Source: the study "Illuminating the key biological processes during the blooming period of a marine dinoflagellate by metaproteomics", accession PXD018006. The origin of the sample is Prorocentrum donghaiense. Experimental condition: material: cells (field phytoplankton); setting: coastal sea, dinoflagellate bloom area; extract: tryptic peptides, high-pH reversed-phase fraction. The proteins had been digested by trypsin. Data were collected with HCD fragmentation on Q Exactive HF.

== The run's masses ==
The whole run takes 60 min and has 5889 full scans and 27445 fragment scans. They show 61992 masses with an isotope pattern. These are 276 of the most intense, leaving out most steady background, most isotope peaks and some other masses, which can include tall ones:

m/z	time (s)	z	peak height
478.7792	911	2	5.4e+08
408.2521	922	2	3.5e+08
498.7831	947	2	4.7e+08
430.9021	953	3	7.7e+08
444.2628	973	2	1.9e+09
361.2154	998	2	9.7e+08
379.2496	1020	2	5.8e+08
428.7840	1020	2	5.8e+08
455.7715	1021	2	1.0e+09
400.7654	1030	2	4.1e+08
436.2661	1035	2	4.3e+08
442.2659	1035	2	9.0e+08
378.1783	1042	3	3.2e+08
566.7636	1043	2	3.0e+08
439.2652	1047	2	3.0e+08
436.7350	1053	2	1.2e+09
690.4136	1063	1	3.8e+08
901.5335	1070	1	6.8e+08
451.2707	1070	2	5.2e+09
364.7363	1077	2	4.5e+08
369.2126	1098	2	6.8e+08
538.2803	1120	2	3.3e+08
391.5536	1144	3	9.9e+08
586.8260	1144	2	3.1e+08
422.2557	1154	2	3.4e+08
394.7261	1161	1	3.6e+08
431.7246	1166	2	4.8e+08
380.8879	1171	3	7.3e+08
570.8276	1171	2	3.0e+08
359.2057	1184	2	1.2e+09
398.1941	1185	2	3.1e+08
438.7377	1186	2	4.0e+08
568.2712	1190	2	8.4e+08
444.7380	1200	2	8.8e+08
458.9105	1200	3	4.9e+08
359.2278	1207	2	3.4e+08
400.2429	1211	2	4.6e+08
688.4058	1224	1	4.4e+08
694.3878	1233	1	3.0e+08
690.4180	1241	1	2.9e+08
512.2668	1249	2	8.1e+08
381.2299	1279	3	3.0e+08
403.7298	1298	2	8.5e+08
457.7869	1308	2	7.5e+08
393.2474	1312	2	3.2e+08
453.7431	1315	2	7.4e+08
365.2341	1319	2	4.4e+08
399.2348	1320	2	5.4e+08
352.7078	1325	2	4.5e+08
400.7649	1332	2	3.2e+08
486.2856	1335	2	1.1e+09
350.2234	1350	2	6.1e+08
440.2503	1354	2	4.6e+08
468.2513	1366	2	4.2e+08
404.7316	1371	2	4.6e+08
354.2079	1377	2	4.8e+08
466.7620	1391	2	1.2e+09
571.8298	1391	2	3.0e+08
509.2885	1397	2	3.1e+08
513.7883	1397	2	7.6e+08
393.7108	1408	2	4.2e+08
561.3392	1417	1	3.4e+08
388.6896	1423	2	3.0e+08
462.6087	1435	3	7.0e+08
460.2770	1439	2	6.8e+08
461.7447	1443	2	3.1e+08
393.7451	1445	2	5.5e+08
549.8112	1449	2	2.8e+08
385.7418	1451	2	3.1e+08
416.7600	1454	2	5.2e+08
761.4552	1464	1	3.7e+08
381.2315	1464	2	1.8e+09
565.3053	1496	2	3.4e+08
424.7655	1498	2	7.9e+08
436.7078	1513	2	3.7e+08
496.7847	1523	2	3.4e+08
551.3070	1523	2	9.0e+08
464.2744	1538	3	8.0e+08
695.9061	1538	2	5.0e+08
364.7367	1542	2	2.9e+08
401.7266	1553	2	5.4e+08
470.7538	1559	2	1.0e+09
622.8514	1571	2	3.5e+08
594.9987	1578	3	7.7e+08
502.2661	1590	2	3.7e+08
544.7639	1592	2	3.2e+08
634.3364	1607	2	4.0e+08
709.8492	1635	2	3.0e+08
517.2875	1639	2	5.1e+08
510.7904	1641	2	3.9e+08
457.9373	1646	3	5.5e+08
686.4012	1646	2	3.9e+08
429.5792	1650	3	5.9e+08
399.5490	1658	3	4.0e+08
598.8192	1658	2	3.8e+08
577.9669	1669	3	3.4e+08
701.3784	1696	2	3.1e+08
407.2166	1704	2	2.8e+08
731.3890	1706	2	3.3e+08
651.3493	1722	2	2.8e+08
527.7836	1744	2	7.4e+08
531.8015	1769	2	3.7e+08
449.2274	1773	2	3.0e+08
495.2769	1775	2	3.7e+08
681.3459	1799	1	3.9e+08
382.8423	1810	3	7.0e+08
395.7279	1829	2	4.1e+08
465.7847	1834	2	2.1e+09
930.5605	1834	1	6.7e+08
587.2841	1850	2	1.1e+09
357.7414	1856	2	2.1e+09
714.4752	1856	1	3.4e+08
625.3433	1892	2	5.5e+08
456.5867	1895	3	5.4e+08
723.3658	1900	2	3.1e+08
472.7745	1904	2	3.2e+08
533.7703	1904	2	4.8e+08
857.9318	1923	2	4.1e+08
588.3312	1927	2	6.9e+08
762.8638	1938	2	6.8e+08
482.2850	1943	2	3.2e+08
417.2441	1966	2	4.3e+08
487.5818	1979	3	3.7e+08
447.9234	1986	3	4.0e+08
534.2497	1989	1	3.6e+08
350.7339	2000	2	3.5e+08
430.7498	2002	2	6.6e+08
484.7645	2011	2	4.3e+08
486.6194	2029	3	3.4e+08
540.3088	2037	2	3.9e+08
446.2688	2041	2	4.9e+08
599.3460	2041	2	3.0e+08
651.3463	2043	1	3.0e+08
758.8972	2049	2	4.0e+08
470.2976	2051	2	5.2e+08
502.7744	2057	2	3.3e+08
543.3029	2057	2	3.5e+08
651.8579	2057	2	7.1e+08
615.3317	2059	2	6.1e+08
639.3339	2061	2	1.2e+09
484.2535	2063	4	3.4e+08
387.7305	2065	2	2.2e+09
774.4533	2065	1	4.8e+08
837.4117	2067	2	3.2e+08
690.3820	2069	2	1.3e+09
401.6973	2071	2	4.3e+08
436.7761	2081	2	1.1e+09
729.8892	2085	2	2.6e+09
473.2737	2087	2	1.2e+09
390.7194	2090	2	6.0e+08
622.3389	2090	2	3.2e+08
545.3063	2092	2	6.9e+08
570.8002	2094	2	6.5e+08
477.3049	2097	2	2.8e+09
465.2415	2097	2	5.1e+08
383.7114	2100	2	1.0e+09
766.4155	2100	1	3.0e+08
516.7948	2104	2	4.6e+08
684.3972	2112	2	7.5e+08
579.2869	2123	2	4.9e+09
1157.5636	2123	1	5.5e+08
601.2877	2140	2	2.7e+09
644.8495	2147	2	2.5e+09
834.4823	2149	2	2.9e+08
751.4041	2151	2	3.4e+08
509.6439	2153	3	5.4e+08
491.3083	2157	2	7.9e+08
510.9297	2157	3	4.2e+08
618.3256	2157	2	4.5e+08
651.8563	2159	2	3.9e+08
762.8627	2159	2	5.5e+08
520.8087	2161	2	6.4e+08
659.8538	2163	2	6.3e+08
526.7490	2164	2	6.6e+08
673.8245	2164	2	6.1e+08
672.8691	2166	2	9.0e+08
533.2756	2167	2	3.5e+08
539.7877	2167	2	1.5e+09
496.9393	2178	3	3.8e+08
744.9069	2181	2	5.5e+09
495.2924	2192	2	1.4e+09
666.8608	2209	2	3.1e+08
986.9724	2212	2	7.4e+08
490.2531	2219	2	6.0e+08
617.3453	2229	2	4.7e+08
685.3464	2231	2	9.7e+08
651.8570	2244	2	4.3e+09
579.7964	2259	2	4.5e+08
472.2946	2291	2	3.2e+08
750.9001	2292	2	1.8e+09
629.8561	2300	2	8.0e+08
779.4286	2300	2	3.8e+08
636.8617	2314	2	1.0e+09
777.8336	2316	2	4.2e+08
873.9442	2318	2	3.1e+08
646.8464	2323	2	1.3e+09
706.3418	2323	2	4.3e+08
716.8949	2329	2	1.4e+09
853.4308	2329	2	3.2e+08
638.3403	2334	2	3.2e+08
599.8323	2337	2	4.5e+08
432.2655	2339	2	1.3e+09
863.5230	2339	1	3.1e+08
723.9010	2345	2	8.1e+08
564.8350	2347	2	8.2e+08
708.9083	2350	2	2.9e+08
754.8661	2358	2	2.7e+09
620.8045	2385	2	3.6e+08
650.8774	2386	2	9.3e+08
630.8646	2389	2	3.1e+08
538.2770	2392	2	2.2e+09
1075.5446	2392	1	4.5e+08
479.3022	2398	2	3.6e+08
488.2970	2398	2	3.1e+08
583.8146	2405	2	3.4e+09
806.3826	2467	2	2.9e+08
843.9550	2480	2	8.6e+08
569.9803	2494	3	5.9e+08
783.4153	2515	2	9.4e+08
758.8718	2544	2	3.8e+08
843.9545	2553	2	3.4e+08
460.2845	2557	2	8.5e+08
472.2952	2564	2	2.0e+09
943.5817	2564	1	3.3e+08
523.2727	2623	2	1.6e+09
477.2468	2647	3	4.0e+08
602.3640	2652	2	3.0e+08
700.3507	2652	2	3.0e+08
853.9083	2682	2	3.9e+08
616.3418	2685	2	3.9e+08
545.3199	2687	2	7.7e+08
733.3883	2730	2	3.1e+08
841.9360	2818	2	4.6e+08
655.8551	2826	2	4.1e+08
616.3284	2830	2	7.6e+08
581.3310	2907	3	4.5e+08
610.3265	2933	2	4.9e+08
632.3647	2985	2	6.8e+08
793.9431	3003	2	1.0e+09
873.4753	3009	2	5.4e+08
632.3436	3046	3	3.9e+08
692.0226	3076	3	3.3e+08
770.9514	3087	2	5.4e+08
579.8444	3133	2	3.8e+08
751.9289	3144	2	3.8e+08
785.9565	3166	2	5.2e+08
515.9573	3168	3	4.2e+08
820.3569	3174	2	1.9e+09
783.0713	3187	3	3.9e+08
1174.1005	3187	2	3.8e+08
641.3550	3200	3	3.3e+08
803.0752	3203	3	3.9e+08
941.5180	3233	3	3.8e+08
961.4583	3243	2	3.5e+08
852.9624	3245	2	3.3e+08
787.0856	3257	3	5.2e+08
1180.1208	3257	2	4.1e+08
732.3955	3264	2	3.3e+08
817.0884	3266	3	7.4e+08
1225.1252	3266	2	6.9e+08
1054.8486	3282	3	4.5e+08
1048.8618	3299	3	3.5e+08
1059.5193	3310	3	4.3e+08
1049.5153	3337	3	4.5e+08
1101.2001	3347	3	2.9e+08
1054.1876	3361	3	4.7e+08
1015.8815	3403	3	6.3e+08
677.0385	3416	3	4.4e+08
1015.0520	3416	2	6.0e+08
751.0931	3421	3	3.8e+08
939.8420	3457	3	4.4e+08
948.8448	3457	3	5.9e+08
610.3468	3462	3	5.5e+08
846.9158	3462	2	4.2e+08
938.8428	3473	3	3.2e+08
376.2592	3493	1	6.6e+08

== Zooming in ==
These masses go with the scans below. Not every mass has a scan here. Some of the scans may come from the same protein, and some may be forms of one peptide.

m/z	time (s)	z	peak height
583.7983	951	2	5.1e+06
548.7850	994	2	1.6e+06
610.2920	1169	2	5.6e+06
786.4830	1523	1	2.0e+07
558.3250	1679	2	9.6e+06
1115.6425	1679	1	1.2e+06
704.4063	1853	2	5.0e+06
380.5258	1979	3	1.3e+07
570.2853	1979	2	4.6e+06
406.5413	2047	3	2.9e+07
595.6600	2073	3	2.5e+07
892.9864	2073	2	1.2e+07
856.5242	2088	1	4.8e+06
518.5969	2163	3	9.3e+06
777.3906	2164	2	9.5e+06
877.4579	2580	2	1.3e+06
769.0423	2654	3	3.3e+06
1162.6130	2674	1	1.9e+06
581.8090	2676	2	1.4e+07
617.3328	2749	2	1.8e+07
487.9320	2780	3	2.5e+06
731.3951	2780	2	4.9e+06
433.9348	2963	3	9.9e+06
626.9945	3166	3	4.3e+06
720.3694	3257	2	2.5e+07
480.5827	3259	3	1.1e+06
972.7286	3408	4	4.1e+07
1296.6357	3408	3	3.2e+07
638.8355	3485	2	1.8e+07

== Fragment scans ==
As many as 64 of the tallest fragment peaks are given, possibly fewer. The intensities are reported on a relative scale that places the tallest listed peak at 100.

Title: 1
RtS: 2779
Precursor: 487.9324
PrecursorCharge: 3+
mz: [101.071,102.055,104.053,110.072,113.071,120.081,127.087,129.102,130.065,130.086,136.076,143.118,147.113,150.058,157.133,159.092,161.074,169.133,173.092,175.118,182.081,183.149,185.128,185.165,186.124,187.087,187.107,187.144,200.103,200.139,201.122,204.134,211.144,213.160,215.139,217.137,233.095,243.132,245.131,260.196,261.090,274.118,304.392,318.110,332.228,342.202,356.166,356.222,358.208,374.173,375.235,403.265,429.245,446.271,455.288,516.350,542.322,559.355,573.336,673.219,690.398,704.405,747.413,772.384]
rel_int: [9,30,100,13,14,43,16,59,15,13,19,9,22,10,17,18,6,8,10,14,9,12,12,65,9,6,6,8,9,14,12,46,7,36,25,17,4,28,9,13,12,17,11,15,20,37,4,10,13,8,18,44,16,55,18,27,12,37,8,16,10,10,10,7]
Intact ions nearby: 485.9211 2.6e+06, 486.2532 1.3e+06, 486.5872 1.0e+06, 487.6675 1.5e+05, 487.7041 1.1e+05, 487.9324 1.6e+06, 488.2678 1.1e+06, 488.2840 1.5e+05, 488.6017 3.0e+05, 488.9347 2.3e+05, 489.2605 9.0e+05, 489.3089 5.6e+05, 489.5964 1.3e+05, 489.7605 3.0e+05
Top hit: VIELMEGMLAK(+43.01)GK
Assignment confidence: strong
Other possibilities: none
From: Uncharacterized protein (PCOR1329_LOCUS57877, A0ABN9VGQ2, Prorocentrum cordatum)
Peak labels: M immonium (104.053) | a2 (185.165) | y1-18 (129.102) | y4 (446.271) | y2 (204.134) | y5 (559.355) | b3 (342.202) | b2 (213.160) | E immonium (102.055) | internal IE (243.132) | internal IE-28 (215.139) | y1 (147.113) | b4 (455.288) | y3 (375.235) | internal LA-28 (157.133) | internal LM-28 (217.137) | y4-17 (429.245) | internal MEG (318.110) | y3-17 (358.208) | y1-17 (130.086) | internal LA (185.128) | internal ME (261.090) | y7 (747.413) | y6 (690.398) | internal LM (245.131) | y2-18 (186.124) | internal ELM (374.173) | b7 (772.384) | y2-17 (187.107) | internal ME-28 (233.095) | internal ELM-18 (356.166)

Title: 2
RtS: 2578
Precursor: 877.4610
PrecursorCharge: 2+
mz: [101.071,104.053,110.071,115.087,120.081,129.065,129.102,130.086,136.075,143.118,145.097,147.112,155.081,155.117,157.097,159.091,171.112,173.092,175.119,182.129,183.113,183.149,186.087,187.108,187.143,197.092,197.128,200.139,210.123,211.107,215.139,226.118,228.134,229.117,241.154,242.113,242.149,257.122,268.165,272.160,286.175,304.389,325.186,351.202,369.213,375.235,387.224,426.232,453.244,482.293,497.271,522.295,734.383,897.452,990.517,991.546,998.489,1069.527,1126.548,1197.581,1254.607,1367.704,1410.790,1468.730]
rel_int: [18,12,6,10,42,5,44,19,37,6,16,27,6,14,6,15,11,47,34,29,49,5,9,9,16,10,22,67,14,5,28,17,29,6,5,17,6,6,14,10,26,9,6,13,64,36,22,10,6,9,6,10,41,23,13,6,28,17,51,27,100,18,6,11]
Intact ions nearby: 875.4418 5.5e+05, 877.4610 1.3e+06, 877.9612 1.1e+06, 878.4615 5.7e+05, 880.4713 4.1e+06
Top hit: TAITIGAGATYPFDTVR
Assignment confidence: very strong
Other possibilities: none
From: ADP/ATP translocase (PCOR1329_LOCUS15689, A0ABN9QYF4, Prorocentrum cordatum)
Peak labels: y12 (1254.607) | b4-18 (369.213) | y10 (1126.548) | b2 (173.092) | F immonium (120.081) | y6 (734.383) | Y immonium (136.075) | y3 (375.235) | y1 (175.119) | y8 (998.489) | internal IT (215.139) | y11 (1197.581) | b3 (286.175) | y7 (897.452) | b4 (387.224) | internal IT-18 (197.128) | internal GA-28 (101.071) | y13 (1367.704) | y9 (1069.527) | a2 (145.097) | internal IT-28 (187.143) | b3-18 (268.165) | y14 (1468.730) | internal IG (171.112) | internal TIG (272.160) | b5-18 (482.293) | internal GAG (186.087) | internal IGA (242.149) | b2-18 (155.081) | internal GAGA (257.122) | internal IG-28 (143.118) | internal GA (129.065)

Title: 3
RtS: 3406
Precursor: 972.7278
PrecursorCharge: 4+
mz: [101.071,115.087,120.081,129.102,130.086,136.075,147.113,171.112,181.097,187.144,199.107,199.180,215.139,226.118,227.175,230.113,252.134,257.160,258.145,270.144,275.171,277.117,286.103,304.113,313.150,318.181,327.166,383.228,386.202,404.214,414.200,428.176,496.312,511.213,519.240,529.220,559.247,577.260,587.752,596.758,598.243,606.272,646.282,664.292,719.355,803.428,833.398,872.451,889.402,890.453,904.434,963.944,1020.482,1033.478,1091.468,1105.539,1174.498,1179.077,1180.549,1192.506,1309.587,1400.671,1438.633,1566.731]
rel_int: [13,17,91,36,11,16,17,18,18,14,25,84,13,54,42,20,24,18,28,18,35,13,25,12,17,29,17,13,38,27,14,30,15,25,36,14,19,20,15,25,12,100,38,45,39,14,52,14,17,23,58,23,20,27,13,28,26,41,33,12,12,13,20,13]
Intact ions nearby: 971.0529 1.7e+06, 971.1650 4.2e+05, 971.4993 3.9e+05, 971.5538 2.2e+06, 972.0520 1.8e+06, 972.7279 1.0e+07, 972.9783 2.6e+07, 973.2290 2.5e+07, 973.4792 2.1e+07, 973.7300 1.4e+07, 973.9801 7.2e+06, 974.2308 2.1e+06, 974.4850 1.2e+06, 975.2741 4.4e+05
Top hit: no confident match

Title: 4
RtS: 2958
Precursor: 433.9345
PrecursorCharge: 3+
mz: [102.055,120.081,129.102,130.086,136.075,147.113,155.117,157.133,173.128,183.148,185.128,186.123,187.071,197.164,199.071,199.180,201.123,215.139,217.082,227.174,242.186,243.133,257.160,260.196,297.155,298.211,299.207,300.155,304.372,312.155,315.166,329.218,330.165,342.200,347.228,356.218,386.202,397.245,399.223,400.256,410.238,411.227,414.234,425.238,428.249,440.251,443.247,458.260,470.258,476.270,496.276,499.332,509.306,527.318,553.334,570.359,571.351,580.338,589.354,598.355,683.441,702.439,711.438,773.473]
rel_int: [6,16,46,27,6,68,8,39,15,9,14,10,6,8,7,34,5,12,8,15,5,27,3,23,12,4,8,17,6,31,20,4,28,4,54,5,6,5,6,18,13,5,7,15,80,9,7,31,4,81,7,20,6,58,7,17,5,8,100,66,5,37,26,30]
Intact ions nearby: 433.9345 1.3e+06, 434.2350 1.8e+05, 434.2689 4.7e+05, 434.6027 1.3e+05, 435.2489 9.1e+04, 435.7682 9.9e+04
Top hit: no confident match

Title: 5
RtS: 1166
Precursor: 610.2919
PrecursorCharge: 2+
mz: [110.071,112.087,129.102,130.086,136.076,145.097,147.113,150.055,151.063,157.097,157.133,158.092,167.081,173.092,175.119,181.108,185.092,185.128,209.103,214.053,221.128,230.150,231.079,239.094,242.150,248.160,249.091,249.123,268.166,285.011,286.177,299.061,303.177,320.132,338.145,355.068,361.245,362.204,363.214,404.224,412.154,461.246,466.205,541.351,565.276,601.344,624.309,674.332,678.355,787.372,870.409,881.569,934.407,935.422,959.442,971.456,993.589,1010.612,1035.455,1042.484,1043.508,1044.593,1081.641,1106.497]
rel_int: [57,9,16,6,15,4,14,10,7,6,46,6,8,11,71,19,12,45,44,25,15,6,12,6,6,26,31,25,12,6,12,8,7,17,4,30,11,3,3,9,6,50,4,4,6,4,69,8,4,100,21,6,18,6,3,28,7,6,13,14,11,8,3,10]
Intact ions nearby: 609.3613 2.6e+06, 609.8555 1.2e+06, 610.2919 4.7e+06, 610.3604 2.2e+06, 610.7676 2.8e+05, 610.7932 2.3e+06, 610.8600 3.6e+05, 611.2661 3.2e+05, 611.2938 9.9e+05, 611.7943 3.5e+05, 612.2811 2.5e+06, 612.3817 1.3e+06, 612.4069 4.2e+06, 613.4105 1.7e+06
Top hit: IATM(+15.99)YYGTQR
Assignment confidence: very strong
Other possibilities: none
From: Uncharacterized protein (PCOR1329_LOCUS77282, A0ABN9XJ76, Prorocentrum cordatum)
Peak labels: y6 (787.372) | y1 (175.119) | y5 (624.309) | y4 (461.246) | a2 (157.133) | b2 (185.128) | internal TM(+15.99) (249.091) | y8-64 (971.456) | y7-64 (870.409) | y7 (934.407) | Y immonium (136.076) | y8 (1035.455) | b3 (286.177) | internal TM(+15.99)-18 (231.079) | b3-18 (268.166) | internal AT (173.092) | y9 (1106.497) | R-17 immonium (112.087) | y3 (404.224) | y2 (303.177) | internal TM(+15.99)Y (412.154) | y1-17 (158.092) | internal AT-28 (145.097)

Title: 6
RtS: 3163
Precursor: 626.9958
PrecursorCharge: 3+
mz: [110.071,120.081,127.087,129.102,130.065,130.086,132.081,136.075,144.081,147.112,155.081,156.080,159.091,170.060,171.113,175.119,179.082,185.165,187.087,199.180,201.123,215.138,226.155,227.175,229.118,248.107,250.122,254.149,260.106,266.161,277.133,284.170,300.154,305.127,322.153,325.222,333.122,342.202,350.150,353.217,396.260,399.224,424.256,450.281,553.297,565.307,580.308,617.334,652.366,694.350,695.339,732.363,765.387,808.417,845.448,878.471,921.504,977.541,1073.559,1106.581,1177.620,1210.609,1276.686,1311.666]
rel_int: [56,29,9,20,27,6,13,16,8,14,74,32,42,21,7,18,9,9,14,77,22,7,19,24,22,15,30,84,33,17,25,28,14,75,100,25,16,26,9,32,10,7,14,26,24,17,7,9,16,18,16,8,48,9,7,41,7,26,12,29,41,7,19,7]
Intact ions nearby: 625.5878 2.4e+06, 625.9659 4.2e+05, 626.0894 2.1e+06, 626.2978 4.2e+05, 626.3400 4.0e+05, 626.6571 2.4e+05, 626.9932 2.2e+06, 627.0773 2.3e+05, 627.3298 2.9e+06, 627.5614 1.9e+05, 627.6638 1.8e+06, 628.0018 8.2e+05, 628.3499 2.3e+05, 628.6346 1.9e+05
Top hit: WYPGVVAEVLAEDKFR
Assignment confidence: very strong
Other possibilities: none
From: S1 motif domain-containing protein (PCOR1329_LOCUS49238, A0ABN9UK49, Prorocentrum cordatum)
Peak labels: a2 (322.153) | internal PGV (254.149) | y6 (765.387) | W immonium (159.091) | y7 (878.471) | y10 (1177.620) | internal PGVV (353.217) | F immonium (120.081) | y9 (1106.581) | internal EVL (342.202) | y3 (450.281) | y8 (977.541) | internal PGVVAE (553.297) | y11 (1276.686) | y1 (175.119) | y5 (694.350) | y4 (565.307) | Y immonium (136.075) | internal PGVVA (424.256) | internal VAE (300.154) | b2 (350.150) | internal VVAE (399.224) | y10-18^2 (580.308)

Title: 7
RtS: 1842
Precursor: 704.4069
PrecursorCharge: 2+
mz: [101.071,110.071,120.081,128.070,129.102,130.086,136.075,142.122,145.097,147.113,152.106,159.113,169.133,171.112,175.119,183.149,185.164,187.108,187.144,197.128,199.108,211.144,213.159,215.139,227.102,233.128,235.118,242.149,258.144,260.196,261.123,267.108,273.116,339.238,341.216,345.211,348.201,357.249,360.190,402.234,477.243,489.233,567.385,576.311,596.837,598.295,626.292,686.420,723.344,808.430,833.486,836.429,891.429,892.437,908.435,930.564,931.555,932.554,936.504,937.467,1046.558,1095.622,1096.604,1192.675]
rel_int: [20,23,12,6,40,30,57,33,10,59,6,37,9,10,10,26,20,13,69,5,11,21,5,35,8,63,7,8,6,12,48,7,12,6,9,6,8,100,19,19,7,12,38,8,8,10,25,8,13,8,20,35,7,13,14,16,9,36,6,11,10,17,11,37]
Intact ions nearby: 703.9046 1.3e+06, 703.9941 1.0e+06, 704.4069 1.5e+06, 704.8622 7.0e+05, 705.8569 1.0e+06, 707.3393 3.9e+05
Top hit: ITPYVEHPIPIK with an M+1 precursor
Assignment confidence: very strong
Other possibilities: none
From: Uncharacterized protein (PCOR1329_LOCUS50945, A0ABN9URB3, Prorocentrum cordatum)
Peak labels: y3 (357.249) | a2 (187.144) | internal PY-28 (233.128) | y1 (147.113) | Y immonium (136.075) | internal PY (261.123) | y1-18 (129.102) | y5 (567.385) | y10 (1192.675) | y8 (932.554) | b2 (215.139) | y1-17 (130.086) | internal PI-28 (183.149) | internal PYVEH (626.292) | H immonium (110.071) | internal PI (211.144) | y7 (833.486) | internal PYV (360.190) | y9 (1095.622) | internal PYVEHP (723.344) | y2 (260.196) | internal PYVE (489.233) | internal TP (199.108) | internal TP-28 (171.112) | internal HPI (348.201) | y10^2 (596.837) | internal EHPI (477.243) | internal EH (267.108) | internal HP (235.118) | y3-18 (339.238) | b2-18 (197.128)

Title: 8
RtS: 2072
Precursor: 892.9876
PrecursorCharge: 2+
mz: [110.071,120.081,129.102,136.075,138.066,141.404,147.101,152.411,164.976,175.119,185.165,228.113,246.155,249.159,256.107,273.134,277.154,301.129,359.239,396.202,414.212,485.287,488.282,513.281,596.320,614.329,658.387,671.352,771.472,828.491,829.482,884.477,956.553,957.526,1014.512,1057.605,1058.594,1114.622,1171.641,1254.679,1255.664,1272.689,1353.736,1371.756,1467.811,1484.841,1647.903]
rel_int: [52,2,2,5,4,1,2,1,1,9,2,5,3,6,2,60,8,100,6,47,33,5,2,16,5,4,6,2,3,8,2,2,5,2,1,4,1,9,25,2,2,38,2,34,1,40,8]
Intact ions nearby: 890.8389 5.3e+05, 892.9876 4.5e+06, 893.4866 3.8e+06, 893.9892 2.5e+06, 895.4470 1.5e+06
Top hit: HYIVTGGTQGLGLEIAR
Assignment confidence: very strong
Other possibilities: none
From: Ketoreductase domain-containing protein (PCOR1329_LOCUS58396, A0ABN9VJS7, Prorocentrum cordatum)
Peak labels: b2 (301.129) | a2 (273.134) | H immonium (110.071) | b3-18 (396.202) | y15 (1484.841) | y13 (1272.689) | y14 (1371.756) | b3 (414.212) | y12 (1171.641) | b4 (513.281) | y1 (175.119) | y11 (1114.622) | internal YI (277.154) | y16 (1647.903) | y8 (828.491) | y6 (658.387) | internal YI-28 (249.159) | y3 (359.239) | a4 (485.287) | Y immonium (136.075) | b5-18 (596.320) | y9 (956.553) | b5 (614.329) | y10 (1057.605) | y2 (246.155) | y7 (771.472) | y13-18 (1254.679) | y4 (488.282) | y14-18 (1353.736) | precursor-17^2 (884.477) | y13-17 (1255.664) | b6 (671.352) | y15-17 (1467.811)

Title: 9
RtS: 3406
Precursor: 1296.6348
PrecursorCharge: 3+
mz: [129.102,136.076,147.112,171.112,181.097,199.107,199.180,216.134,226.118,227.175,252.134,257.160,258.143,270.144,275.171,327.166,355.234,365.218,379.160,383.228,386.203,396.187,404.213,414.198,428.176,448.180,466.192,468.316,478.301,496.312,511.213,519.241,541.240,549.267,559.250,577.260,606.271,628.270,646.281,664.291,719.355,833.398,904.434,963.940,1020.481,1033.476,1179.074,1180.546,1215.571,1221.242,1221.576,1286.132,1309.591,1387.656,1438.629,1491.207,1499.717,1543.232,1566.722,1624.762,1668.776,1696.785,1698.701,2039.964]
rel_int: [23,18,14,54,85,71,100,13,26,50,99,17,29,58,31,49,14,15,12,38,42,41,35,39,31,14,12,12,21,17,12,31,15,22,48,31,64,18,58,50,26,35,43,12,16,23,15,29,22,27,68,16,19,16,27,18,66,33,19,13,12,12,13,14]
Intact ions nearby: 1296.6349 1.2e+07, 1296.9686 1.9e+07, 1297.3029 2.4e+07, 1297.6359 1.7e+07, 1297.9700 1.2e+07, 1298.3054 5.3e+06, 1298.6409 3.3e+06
Top hit: no peptide assigned

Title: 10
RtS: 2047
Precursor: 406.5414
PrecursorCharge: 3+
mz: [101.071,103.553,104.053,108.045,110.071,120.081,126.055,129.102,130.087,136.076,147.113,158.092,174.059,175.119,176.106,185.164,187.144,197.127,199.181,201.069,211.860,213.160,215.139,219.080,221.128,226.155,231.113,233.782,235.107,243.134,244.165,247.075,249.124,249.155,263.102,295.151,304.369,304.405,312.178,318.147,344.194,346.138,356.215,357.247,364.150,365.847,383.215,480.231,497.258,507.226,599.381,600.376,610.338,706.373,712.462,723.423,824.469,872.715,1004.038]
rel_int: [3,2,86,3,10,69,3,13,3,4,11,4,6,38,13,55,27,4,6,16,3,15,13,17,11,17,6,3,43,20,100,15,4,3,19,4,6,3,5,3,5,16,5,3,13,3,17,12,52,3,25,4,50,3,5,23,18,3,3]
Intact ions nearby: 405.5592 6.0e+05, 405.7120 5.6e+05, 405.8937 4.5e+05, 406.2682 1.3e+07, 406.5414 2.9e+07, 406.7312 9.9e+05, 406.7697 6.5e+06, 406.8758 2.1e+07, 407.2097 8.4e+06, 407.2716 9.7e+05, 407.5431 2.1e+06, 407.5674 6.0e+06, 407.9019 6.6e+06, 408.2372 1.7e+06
Top hit: MDFTLINAHR
Assignment confidence: very strong
Other possibilities: none
From: Uncharacterized protein (PCOR1329_LOCUS50969, A0ABN9URG6, Prorocentrum cordatum)
Peak labels: M immonium (104.053) | F immonium (120.081) | y4 (497.258) | y5 (610.338) | internal DF-28 (235.107) | y1 (175.119) | internal TL-28 (187.144) | y6 (723.423) | internal DF (263.102) | y7 (824.469) | a2 (219.080) | y3 (383.215) | internal DFT-18 (346.138) | b2 (247.075) | internal TL (215.139) | internal DFT (364.150) | y4-17 (480.231) | internal FT-28 (221.128) | H immonium (110.071) | internal FT-18 (231.113) | y2 (312.178) | internal FT (249.124) | internal TL-18 (197.127) | y1-17 (158.092) | y2-17 (295.151)

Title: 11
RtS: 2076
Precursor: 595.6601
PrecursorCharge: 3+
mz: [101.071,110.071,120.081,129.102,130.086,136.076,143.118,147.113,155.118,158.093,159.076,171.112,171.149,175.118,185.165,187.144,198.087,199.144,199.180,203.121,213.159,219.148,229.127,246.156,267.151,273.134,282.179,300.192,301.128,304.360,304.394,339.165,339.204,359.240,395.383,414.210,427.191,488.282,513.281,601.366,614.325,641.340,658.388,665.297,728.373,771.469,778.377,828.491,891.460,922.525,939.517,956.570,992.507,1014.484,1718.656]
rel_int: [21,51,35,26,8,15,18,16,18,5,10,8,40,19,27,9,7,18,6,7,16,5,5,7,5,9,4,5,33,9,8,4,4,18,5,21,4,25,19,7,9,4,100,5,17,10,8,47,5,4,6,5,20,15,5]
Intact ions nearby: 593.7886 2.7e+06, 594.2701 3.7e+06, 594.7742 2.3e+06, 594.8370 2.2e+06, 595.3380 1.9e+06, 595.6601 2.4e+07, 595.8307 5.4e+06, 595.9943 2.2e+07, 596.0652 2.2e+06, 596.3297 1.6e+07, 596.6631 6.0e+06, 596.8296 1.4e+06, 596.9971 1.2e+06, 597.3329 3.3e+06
The same neutral mass as scan 8, in a different charge state and at about the same time. Recurring here: that scan's b5, y1, y2, y3, y4, y6, y7 and y8.
Top hit: HYIVTGGTQGLGLEIAR
Assignment confidence: very strong
Other possibilities: none
From: Ketoreductase domain-containing protein (PCOR1329_LOCUS58396, A0ABN9VJS7, Prorocentrum cordatum)
Peak labels: y6 (658.388) | H immonium (110.071) | y8 (828.491) | b2 (301.128) | internal IV-28 (185.165) | y4 (488.282) | Q immonium (101.071) | b3 (414.210) | b4 (513.281) | y1 (175.118) | y3 (359.240) | internal GL-28 (143.118) | b7 (728.373) | internal IV (213.159) | Y immonium (136.076) | b10 (1014.484) | y7 (771.469) | internal TG (159.076) | b5 (614.325) | a2 (273.134) | internal GL (171.112) | y5 (601.366) | y2 (246.156) | y9-17 (939.517) | y1-17 (158.093) | y2-17 (229.127)

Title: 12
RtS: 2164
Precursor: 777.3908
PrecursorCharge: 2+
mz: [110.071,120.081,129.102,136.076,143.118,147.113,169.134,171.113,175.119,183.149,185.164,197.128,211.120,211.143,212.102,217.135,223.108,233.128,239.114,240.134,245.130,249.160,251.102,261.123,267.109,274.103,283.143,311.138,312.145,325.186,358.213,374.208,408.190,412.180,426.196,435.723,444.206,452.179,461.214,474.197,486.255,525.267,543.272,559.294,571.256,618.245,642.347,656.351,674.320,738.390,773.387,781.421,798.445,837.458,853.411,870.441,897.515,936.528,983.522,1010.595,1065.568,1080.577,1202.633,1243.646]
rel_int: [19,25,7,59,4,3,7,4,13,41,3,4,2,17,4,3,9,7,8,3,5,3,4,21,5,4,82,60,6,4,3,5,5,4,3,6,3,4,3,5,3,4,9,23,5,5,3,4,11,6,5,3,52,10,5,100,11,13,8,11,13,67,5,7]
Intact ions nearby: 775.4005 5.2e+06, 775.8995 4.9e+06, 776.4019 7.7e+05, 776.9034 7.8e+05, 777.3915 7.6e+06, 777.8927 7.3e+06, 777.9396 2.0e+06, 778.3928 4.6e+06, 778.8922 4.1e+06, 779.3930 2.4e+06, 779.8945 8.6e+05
Top hit: FYYPIPVDQQQR
Assignment confidence: very strong
Other possibilities: none
From: AP complex mu/sigma subunit domain-containing protein (PCOR1329_LOCUS50147, A0ABN9UNI0, Prorocentrum cordatum)
Peak labels: y7 (870.441) | a2 (283.143) | y9 (1080.577) | b2 (311.138) | Y immonium (136.076) | internal PI-28 (183.149) | F immonium (120.081) | y4 (559.294) | internal YP (261.123) | internal PI (211.143) | y1 (175.119) | y5 (674.320) | y8 (983.522) | internal YP-28 (233.128) | y10 (1243.646) | internal PV-28 (169.134) | y7^2 (435.723) | internal YPI (374.208) | y7-17 (853.411) | b3 (474.197) | y6 (773.387) | b4 (571.256) | internal PV (197.128)

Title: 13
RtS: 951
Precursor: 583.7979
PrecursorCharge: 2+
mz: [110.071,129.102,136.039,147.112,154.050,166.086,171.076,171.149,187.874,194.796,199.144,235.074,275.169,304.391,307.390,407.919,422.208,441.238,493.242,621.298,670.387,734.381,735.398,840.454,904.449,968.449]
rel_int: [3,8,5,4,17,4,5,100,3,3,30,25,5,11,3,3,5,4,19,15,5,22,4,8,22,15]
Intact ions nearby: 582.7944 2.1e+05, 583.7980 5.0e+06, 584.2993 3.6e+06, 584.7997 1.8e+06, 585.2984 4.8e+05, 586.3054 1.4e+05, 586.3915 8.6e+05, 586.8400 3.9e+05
Top hit: VVSM(+15.99)LQSMQK
Assignment confidence: very strong
Other possibilities: none
From: Uncharacterized protein (PCOR1329_LOCUS64218, A0ABN9W8Z2, Prorocentrum cordatum)
Peak labels: a2 (171.149) | b2 (199.144) | internal SM(+15.99) (235.074) | y8-64 (904.449) | y6 (734.381) | y4 (493.242) | y5 (621.298) | y8 (968.449) | y1-18 (129.102) | y2 (275.169) | y1 (147.112)

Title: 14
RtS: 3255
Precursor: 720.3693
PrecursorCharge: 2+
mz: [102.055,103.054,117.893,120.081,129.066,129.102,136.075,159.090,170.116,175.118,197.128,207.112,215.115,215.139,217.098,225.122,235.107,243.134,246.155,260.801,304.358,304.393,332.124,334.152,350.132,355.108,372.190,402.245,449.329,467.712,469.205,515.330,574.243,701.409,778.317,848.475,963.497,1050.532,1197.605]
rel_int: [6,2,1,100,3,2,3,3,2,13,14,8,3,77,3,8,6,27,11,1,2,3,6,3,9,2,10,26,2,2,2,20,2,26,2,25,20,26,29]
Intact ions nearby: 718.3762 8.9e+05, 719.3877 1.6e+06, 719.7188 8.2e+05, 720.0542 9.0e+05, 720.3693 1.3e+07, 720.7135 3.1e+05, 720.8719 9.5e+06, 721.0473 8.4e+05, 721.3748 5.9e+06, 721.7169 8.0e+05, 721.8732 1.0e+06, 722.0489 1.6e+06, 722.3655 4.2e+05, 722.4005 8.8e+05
Top hit: EIFSDFWLGVAR
Assignment confidence: very strong
Other possibilities: none
From: Uncharacterized protein (PCOR1329_LOCUS11985, A0ABN9QKS6, Prorocentrum cordatum)
Peak labels: F immonium (120.081) | a2 (215.139) | y10 (1197.605) | b2 (243.134) | y9 (1050.532) | y4 (402.245) | y6 (701.409) | y7 (848.475) | y5 (515.330) | y8 (963.497) | y1 (175.118) | y2 (246.155) | b3-18 (372.190) | internal FSD (350.132) | b2-18 (225.122) | internal FS-28 (207.112) | a1 (102.055) | internal FSD-18 (332.124) | internal FS (235.107) | internal FS-18 (217.098) | W immonium (159.090) | internal FW (334.152) | b5-18 (574.243)

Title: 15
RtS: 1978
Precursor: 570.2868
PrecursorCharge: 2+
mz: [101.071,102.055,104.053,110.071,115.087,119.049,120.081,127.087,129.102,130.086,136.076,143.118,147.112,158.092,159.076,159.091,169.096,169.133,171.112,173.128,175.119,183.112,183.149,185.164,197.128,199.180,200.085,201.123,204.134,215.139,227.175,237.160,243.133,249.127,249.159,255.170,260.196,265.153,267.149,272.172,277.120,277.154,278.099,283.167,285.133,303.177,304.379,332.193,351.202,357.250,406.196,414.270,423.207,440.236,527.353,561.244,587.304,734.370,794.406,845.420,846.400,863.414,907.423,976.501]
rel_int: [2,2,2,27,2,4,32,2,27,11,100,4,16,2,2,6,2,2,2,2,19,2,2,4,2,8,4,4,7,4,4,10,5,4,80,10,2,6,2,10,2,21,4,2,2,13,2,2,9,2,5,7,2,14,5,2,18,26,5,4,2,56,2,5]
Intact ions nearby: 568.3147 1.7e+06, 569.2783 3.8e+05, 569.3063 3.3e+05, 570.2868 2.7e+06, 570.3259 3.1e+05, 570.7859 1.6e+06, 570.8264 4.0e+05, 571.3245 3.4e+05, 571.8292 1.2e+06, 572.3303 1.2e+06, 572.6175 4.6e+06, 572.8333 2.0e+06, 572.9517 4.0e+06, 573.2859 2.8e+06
Top hit: YIEFFHGAR
Assignment confidence: very strong
Other possibilities: none
From: phosphopyruvate hydratase (PCOR1329_LOCUS51639, A0ABN9UTW9, Prorocentrum cordatum)
Peak labels: Y immonium (136.076) | a2 (249.159) | y7 (863.414) | F immonium (120.081) | H immonium (110.071) | y6 (734.370) | b2 (277.154) | y1 (175.119) | y5 (587.304) | y4 (440.236) | y3 (303.177) | y8 (976.501) | b3 (406.196) | internal IE (243.133) | internal IE-28 (215.139) | y1-17 (158.092) | y4-17 (423.207) | E immonium (102.055) | internal EFFH (561.244) | internal EF (277.120) | internal FH (285.133)

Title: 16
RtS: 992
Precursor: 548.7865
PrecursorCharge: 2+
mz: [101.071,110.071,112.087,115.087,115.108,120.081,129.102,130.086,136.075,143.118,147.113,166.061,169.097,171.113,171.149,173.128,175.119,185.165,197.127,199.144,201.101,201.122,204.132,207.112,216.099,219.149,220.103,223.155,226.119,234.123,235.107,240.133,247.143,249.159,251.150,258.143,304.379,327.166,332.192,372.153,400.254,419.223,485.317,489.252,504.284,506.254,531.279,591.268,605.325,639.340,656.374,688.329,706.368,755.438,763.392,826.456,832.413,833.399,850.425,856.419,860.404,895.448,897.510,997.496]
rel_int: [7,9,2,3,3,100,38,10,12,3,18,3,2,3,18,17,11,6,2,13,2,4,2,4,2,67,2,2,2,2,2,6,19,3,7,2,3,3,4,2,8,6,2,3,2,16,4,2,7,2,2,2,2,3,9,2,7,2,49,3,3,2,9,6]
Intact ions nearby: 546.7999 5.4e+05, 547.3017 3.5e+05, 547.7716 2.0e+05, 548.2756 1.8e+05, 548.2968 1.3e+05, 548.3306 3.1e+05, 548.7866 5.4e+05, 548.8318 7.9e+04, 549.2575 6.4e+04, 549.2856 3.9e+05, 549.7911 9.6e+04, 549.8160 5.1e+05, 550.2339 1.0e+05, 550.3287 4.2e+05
Top hit: VFSGTTATGQK
Assignment confidence: moderate
Other possibilities: none
Peak labels: F immonium (120.081) | a2 (219.149) | y9 (850.425) | y1-18 (129.102) | b2 (247.143) | y1 (147.113) | y1-17 (130.086) | y8 (763.392) | Q immonium (101.071) | y6 (605.325) | y9-18 (832.413) | y10 (997.496) | internal FS-28 (207.112) | y3 (332.192) | y7 (706.368) | internal FS (235.107) | y2-17 (258.143) | y9-17 (833.399)

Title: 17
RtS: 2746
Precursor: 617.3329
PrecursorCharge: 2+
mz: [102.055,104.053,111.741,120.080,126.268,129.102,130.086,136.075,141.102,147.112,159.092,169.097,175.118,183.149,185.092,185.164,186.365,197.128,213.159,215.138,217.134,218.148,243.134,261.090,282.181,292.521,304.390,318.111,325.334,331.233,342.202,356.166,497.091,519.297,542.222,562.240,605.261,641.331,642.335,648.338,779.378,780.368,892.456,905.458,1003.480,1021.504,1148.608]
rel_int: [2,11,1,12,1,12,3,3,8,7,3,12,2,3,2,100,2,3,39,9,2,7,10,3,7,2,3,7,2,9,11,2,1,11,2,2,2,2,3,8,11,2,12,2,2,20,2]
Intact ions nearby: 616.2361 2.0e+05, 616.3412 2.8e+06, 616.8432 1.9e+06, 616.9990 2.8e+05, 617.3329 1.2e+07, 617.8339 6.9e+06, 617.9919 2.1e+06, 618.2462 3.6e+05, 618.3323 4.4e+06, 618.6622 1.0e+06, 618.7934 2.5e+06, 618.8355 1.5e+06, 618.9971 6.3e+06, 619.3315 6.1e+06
Compared with scan 1, the neutral mass is about 228.12 Da lighter. Shared peaks include that scan's b2, b3 and y1. Moved by the same mass: that scan's y4 to 218.148 (y2 here), y5 to 331.233 (y3 here), y7 to 519.297 (y5 here).
Top hit: VIELMEGMLAK
Assignment confidence: very strong
Other possibilities: none
From: Uncharacterized protein (PCOR1329_LOCUS57877, A0ABN9VGQ2, Prorocentrum cordatum)
Peak labels: a2 (185.164) | b2 (213.159) | y9 (1021.504) | y8 (892.456) | y1-18 (129.102) | y7 (779.378) | b3 (342.202) | y5 (519.297) | M immonium (104.053) | internal IE (243.134) | internal IE-28 (215.138) | y3 (331.233) | y6 (648.338) | y1 (147.112) | y2 (218.148) | internal MEG (318.111) | internal ME (261.090) | y1-17 (130.086) | E immonium (102.055)

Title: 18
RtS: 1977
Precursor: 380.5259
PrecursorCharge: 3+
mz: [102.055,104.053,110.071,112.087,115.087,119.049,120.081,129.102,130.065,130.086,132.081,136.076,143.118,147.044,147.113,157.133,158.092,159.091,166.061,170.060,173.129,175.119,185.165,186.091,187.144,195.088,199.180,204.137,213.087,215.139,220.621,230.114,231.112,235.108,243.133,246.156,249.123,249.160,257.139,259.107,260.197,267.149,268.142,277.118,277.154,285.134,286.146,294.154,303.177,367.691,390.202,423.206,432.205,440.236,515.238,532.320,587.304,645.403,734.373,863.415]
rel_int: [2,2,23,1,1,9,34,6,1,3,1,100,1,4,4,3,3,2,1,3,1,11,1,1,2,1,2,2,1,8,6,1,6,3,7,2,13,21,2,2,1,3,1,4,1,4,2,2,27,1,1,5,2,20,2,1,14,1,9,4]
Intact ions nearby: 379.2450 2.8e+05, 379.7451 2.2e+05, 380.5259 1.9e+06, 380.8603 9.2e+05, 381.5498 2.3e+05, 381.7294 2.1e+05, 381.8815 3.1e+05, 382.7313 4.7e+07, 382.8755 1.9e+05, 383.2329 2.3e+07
The same neutral mass as scan 15, at another charge and at about the same time. Recurring here: that scan's b2, y1, y3, y4, y5, y6 and y7.
Top hit: YIEFFHGAR
Assignment confidence: very strong
Other possibilities: none
From: phosphopyruvate hydratase (PCOR1329_LOCUS51639, A0ABN9UTW9, Prorocentrum cordatum)
Peak labels: Y immonium (136.076) | F immonium (120.081) | y3 (303.177) | H immonium (110.071) | a2 (249.160) | y4 (440.236) | y5 (587.304) | internal EF-28 (249.123) | y1 (175.119) | y6 (734.373) | internal IE-28 (215.139) | internal IE (243.133) | y4^2 (220.621) | y4-17 (423.206) | y7 (863.415) | internal FH (285.134) | internal EF (277.118) | y1-17 (158.092) | internal FH-28 (257.139) | E immonium (102.055) | y2 (246.156) | internal EF-18 (259.107) | y5^2 (294.154) | internal FFH (432.205) | internal HG (195.088) | b2 (277.154) | y6^2 (367.691) | internal IEF (390.202) | R-17 immonium (112.087)

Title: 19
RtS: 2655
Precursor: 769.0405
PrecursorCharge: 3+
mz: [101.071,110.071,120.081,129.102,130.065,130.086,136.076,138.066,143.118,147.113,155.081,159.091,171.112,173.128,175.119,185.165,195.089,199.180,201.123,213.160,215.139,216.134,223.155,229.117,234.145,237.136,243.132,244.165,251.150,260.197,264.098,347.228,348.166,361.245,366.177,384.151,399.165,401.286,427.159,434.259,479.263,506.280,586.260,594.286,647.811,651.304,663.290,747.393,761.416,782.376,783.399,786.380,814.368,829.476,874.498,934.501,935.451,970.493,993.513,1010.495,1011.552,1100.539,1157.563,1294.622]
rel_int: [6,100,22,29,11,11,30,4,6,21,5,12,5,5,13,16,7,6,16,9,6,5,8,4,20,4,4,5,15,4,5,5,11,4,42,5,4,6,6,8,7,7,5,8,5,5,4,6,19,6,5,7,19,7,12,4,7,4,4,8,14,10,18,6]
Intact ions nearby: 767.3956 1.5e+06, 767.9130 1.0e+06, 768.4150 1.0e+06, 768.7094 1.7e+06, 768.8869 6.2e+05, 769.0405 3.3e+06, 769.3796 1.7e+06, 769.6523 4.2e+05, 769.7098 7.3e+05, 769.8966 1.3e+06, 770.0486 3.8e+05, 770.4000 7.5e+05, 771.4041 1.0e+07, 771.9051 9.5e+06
Top hit: DLHLDGYPVHGPGYYWSLSK with an M+1 precursor
Assignment confidence: very strong
Other possibilities: none
From: Peptidylprolyl isomerase (PCOR1329_LOCUS64791, A0ABN9W7Q8, Prorocentrum cordatum)
Peak labels: H immonium (110.071) | b3 (366.177) | Y immonium (136.076) | y1-18 (129.102) | y1 (147.113) | y2 (234.145) | b7 (814.368) | y10 (1157.563) | a2 (201.123) | internal LH (251.150) | W immonium (159.091) | y1-17 (130.086) | b3-18 (348.166) | y9 (1100.539) | internal LH-28 (223.155) | y4 (434.259) | b9 (1010.495) | b5 (594.286) | b4 (479.263) | a7 (786.380) | internal HG (195.089) | y11 (1294.622) | y11^2 (647.811) | y6 (783.399) | y2-18 (216.134) | y3 (347.228) | b6 (651.304) | internal GP (155.081) | b2 (229.117) | internal VH (237.136)

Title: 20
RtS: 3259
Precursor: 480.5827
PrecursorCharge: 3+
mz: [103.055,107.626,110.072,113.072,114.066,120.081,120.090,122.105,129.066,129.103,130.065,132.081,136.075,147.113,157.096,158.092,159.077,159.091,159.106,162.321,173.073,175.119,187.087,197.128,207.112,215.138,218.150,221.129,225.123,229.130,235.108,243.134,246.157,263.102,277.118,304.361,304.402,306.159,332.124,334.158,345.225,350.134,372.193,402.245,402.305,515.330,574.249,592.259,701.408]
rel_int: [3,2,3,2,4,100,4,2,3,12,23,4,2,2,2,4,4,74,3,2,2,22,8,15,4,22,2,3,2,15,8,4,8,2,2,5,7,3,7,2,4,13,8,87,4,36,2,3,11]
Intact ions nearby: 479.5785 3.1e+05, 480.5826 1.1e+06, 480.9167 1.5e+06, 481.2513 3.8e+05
Same neutral mass as scan 14, in a different charge state and at about the same time. The peaks in common include scan 14's b2, y1, y2, y4, y5 and y6.
Top hit: EIFSDFWLGVAR
Assignment confidence: very strong
Other possibilities: none
From: Uncharacterized protein (PCOR1329_LOCUS11985, A0ABN9QKS6, Prorocentrum cordatum)
Peak labels: F immonium (120.081) | y4 (402.245) | W immonium (159.091) | y5 (515.330) | y1 (175.119) | a2 (215.138) | y2-17 (229.130) | internal FSD (350.134) | internal GV-28 (129.103) | y6 (701.408) | internal FS (235.108) | y2 (246.157) | b3-18 (372.193) | internal FSD-18 (332.124) | b2 (243.134) | y1-17 (158.092) | internal FS-28 (207.112) | y3 (345.225) | internal FW-28 (306.159) | b5 (592.259) | internal DF (263.102) | b5-18 (574.249) | b2-18 (225.123) | internal GV (157.096) | internal FW (334.158)

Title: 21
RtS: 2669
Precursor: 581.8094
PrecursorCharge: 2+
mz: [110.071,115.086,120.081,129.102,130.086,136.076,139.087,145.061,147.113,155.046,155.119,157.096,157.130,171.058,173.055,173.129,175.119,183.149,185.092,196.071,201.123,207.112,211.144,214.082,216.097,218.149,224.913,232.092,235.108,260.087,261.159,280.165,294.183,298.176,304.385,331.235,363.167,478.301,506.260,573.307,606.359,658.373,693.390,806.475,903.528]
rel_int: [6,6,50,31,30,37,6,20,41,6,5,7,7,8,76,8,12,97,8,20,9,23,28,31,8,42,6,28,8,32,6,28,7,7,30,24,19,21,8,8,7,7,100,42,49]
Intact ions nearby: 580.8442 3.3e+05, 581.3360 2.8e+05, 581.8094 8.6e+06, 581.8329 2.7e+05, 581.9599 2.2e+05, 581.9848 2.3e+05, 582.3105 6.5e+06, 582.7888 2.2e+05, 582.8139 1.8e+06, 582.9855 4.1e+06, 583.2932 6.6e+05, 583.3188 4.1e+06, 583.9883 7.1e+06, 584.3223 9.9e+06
Top hit: DGSPLSQFLAK
Assignment confidence: very strong
Other possibilities: none
From: Ubiquitin carboxyl-terminal hydrolase (PCOR1329_LOCUS54252, A0ABN9V417, Prorocentrum cordatum)
Peak labels: y6 (693.390) | internal PL-28 (183.149) | b2 (173.055) | F immonium (120.081) | y8 (903.528) | y2 (218.149) | y7 (806.475) | y1 (147.113) | b3 (260.087) | y1-18 (129.102) | y1-17 (130.086) | a3 (232.092) | internal PL (211.144) | internal SPL-18 (280.165) | y3 (331.235) | y4 (478.301) | a2 (145.061) | internal SQF (363.167) | y2-17 (201.123) | internal SP (185.092) | internal SQ (216.097) | internal SP-28 (157.096) | internal SPL (298.176) | y5 (606.359) | internal FL (261.159) | b2-18 (155.046)

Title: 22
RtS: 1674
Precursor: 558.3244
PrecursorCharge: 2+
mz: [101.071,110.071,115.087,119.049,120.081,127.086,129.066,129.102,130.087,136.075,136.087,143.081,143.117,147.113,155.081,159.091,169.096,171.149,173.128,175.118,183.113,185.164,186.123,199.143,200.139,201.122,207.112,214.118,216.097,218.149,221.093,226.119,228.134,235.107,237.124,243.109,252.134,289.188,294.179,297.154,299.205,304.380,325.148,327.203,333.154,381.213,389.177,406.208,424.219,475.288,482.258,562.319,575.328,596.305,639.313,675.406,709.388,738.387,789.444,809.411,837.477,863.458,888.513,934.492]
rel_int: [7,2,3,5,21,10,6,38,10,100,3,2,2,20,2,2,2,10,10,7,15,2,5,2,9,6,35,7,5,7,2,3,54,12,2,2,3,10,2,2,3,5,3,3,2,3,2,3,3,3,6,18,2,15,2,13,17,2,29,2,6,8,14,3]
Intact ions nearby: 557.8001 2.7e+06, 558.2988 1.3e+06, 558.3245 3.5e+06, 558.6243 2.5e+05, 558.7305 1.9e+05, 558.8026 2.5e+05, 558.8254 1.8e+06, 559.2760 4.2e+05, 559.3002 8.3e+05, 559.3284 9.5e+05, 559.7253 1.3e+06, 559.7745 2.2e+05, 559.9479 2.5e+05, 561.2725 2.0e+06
Top hit: GAVVNISSVAAK
Assignment confidence: very strong
Other possibilities: none
From: Ketoreductase domain-containing protein (PCOR1329_LOCUS58396, A0ABN9VJS7, Prorocentrum cordatum)
Peak labels: b3 (228.134) | y1-18 (129.102) | y8 (789.444) | y1 (147.113) | y6 (562.319) | y9 (888.513) | y7 (675.406) | y1-17 (130.087) | y3 (289.188) | a3 (200.139) | y2 (218.149) | a2 (101.071) | y2-17 (201.122) | b2 (129.066) | a4 (299.205) | y5 (475.288) | b5-17 (424.219) | b4 (327.203)

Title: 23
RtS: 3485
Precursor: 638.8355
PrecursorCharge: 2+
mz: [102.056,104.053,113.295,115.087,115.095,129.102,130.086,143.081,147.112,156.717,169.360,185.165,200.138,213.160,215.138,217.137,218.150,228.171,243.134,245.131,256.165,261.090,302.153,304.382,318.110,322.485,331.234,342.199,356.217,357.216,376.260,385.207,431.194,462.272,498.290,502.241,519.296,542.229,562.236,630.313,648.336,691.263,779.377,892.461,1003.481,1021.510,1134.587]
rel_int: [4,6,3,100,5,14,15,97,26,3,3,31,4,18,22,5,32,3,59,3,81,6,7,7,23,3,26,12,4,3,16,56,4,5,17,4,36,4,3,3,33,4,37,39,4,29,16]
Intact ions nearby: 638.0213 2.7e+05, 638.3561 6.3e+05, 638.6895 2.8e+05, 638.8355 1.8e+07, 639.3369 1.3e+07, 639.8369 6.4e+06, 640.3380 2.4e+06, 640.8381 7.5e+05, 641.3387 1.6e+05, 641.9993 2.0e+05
Against scan 17, the neutral mass is about 43.01 Da heavier. Shared peaks include that scan's y1, y2, y3, y5, y6, y7, y8 and y9. Shifted by that mass: scan 17's b2 to 256.165, b3 to 385.207.
Top hit: (+43.01)-VIELMEGMLAK
Assignment confidence: strong
Other possibilities: none
From: Uncharacterized protein (PCOR1329_LOCUS57877, A0ABN9VGQ2, Prorocentrum cordatum)
Peak labels: a1 (115.087) | b1 (143.081) | b2 (256.165) | internal IE (243.134) | b3 (385.207) | y8 (892.461) | y7 (779.377) | y5 (519.296) | y6 (648.336) | y2 (218.150) | y9 (1021.510) | y3 (331.234) | y1 (147.112) | internal MEG (318.110) | internal IE-28 (215.138) | b4 (498.290) | y10 (1134.587) | y1-17 (130.086) | y1-18 (129.102) | internal GML (302.153) | internal ME (261.090) | M immonium (104.053) | internal LM-28 (217.137) | y4 (462.272) | internal LMEG (431.194) | y2-18 (200.138) | E immonium (102.056) | internal IEL (356.217) | a2 (228.171) | a3 (357.216) | internal LM (245.131)

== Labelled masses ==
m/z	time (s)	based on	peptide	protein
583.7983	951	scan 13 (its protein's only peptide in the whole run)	VVSM(+15.99)LQSMQK	Uncharacterized protein (A0ABN9W8Z2) (rests on one peptide)
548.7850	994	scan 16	VFSGTTATGQK (uncertain)	-
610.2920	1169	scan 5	IATM(+15.99)YYGTQR	Uncharacterized protein (A0ABN9XJ76)
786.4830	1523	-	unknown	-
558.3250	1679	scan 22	GAVVNISSVAAK	Ketoreductase domain-containing protein (A0ABN9VJS7)
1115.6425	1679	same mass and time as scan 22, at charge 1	GAVVNISSVAAK	Ketoreductase domain-containing protein (A0ABN9VJS7)
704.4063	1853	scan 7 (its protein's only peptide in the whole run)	ITPYVEHPIPIK with an M+1 precursor	Uncharacterized protein (A0ABN9URB3) (rests on one peptide)
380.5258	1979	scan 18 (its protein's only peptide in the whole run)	YIEFFHGAR	phosphopyruvate hydratase (A0ABN9UTW9) (rests on one peptide)
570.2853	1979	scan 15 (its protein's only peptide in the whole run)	YIEFFHGAR	phosphopyruvate hydratase (A0ABN9UTW9) (rests on one peptide)
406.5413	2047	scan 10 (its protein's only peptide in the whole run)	MDFTLINAHR	Uncharacterized protein (A0ABN9URG6) (rests on one peptide)
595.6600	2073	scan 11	HYIVTGGTQGLGLEIAR	Ketoreductase domain-containing protein (A0ABN9VJS7)
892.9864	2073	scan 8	HYIVTGGTQGLGLEIAR	Ketoreductase domain-containing protein (A0ABN9VJS7)
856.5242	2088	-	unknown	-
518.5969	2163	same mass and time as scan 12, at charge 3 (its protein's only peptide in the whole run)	FYYPIPVDQQQR	AP complex mu/sigma subunit domain-containing protein (A0ABN9UNI0) (rests on one peptide)
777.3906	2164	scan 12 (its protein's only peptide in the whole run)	FYYPIPVDQQQR	AP complex mu/sigma subunit domain-containing protein (A0ABN9UNI0) (rests on one peptide)
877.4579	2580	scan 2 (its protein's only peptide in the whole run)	TAITIGAGATYPFDTVR	ADP/ATP translocase (A0ABN9QYF4) (rests on one peptide)
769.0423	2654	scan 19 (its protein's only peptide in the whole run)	DLHLDGYPVHGPGYYWSLSK with an M+1 precursor	Peptidylprolyl isomerase (A0ABN9W7Q8) (rests on one peptide)
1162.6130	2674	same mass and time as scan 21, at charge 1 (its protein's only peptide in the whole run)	DGSPLSQFLAK	Ubiquitin carboxyl-terminal hydrolase (A0ABN9V417) (rests on one peptide)
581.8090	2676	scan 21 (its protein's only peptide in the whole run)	DGSPLSQFLAK	Ubiquitin carboxyl-terminal hydrolase (A0ABN9V417) (rests on one peptide)
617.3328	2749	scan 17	VIELMEGMLAK	Uncharacterized protein (A0ABN9VGQ2)
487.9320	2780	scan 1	VIELMEGMLAK(+43.01)GK	Uncharacterized protein (A0ABN9VGQ2)
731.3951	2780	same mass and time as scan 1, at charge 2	VIELMEGMLAK(+43.01)GK	Uncharacterized protein (A0ABN9VGQ2)
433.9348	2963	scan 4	unknown	-
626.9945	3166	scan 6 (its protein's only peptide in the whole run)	WYPGVVAEVLAEDKFR	S1 motif domain-containing protein (A0ABN9UK49) (rests on one peptide)
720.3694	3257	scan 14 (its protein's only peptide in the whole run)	EIFSDFWLGVAR	Uncharacterized protein (A0ABN9QKS6) (rests on one peptide)
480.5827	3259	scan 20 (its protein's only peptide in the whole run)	EIFSDFWLGVAR	Uncharacterized protein (A0ABN9QKS6) (rests on one peptide)
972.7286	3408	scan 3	unknown	-
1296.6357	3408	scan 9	unknown	-
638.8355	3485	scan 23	(+43.01)-VIELMEGMLAK	Uncharacterized protein (A0ABN9VGQ2)

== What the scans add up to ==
- Scans 1, 17 and 23: 2 peptides of Uncharacterized protein (PCOR1329_LOCUS57877, A0ABN9VGQ2, Prorocentrum cordatum). These scans cover residues 113-125 of its 215 residues.
- Scans 8, 11 and 22: 2 peptides of Ketoreductase domain-containing protein (PCOR1329_LOCUS58396, A0ABN9VJS7, Prorocentrum cordatum). These scans cover residues 22-38 and 152-163 of its 282 residues.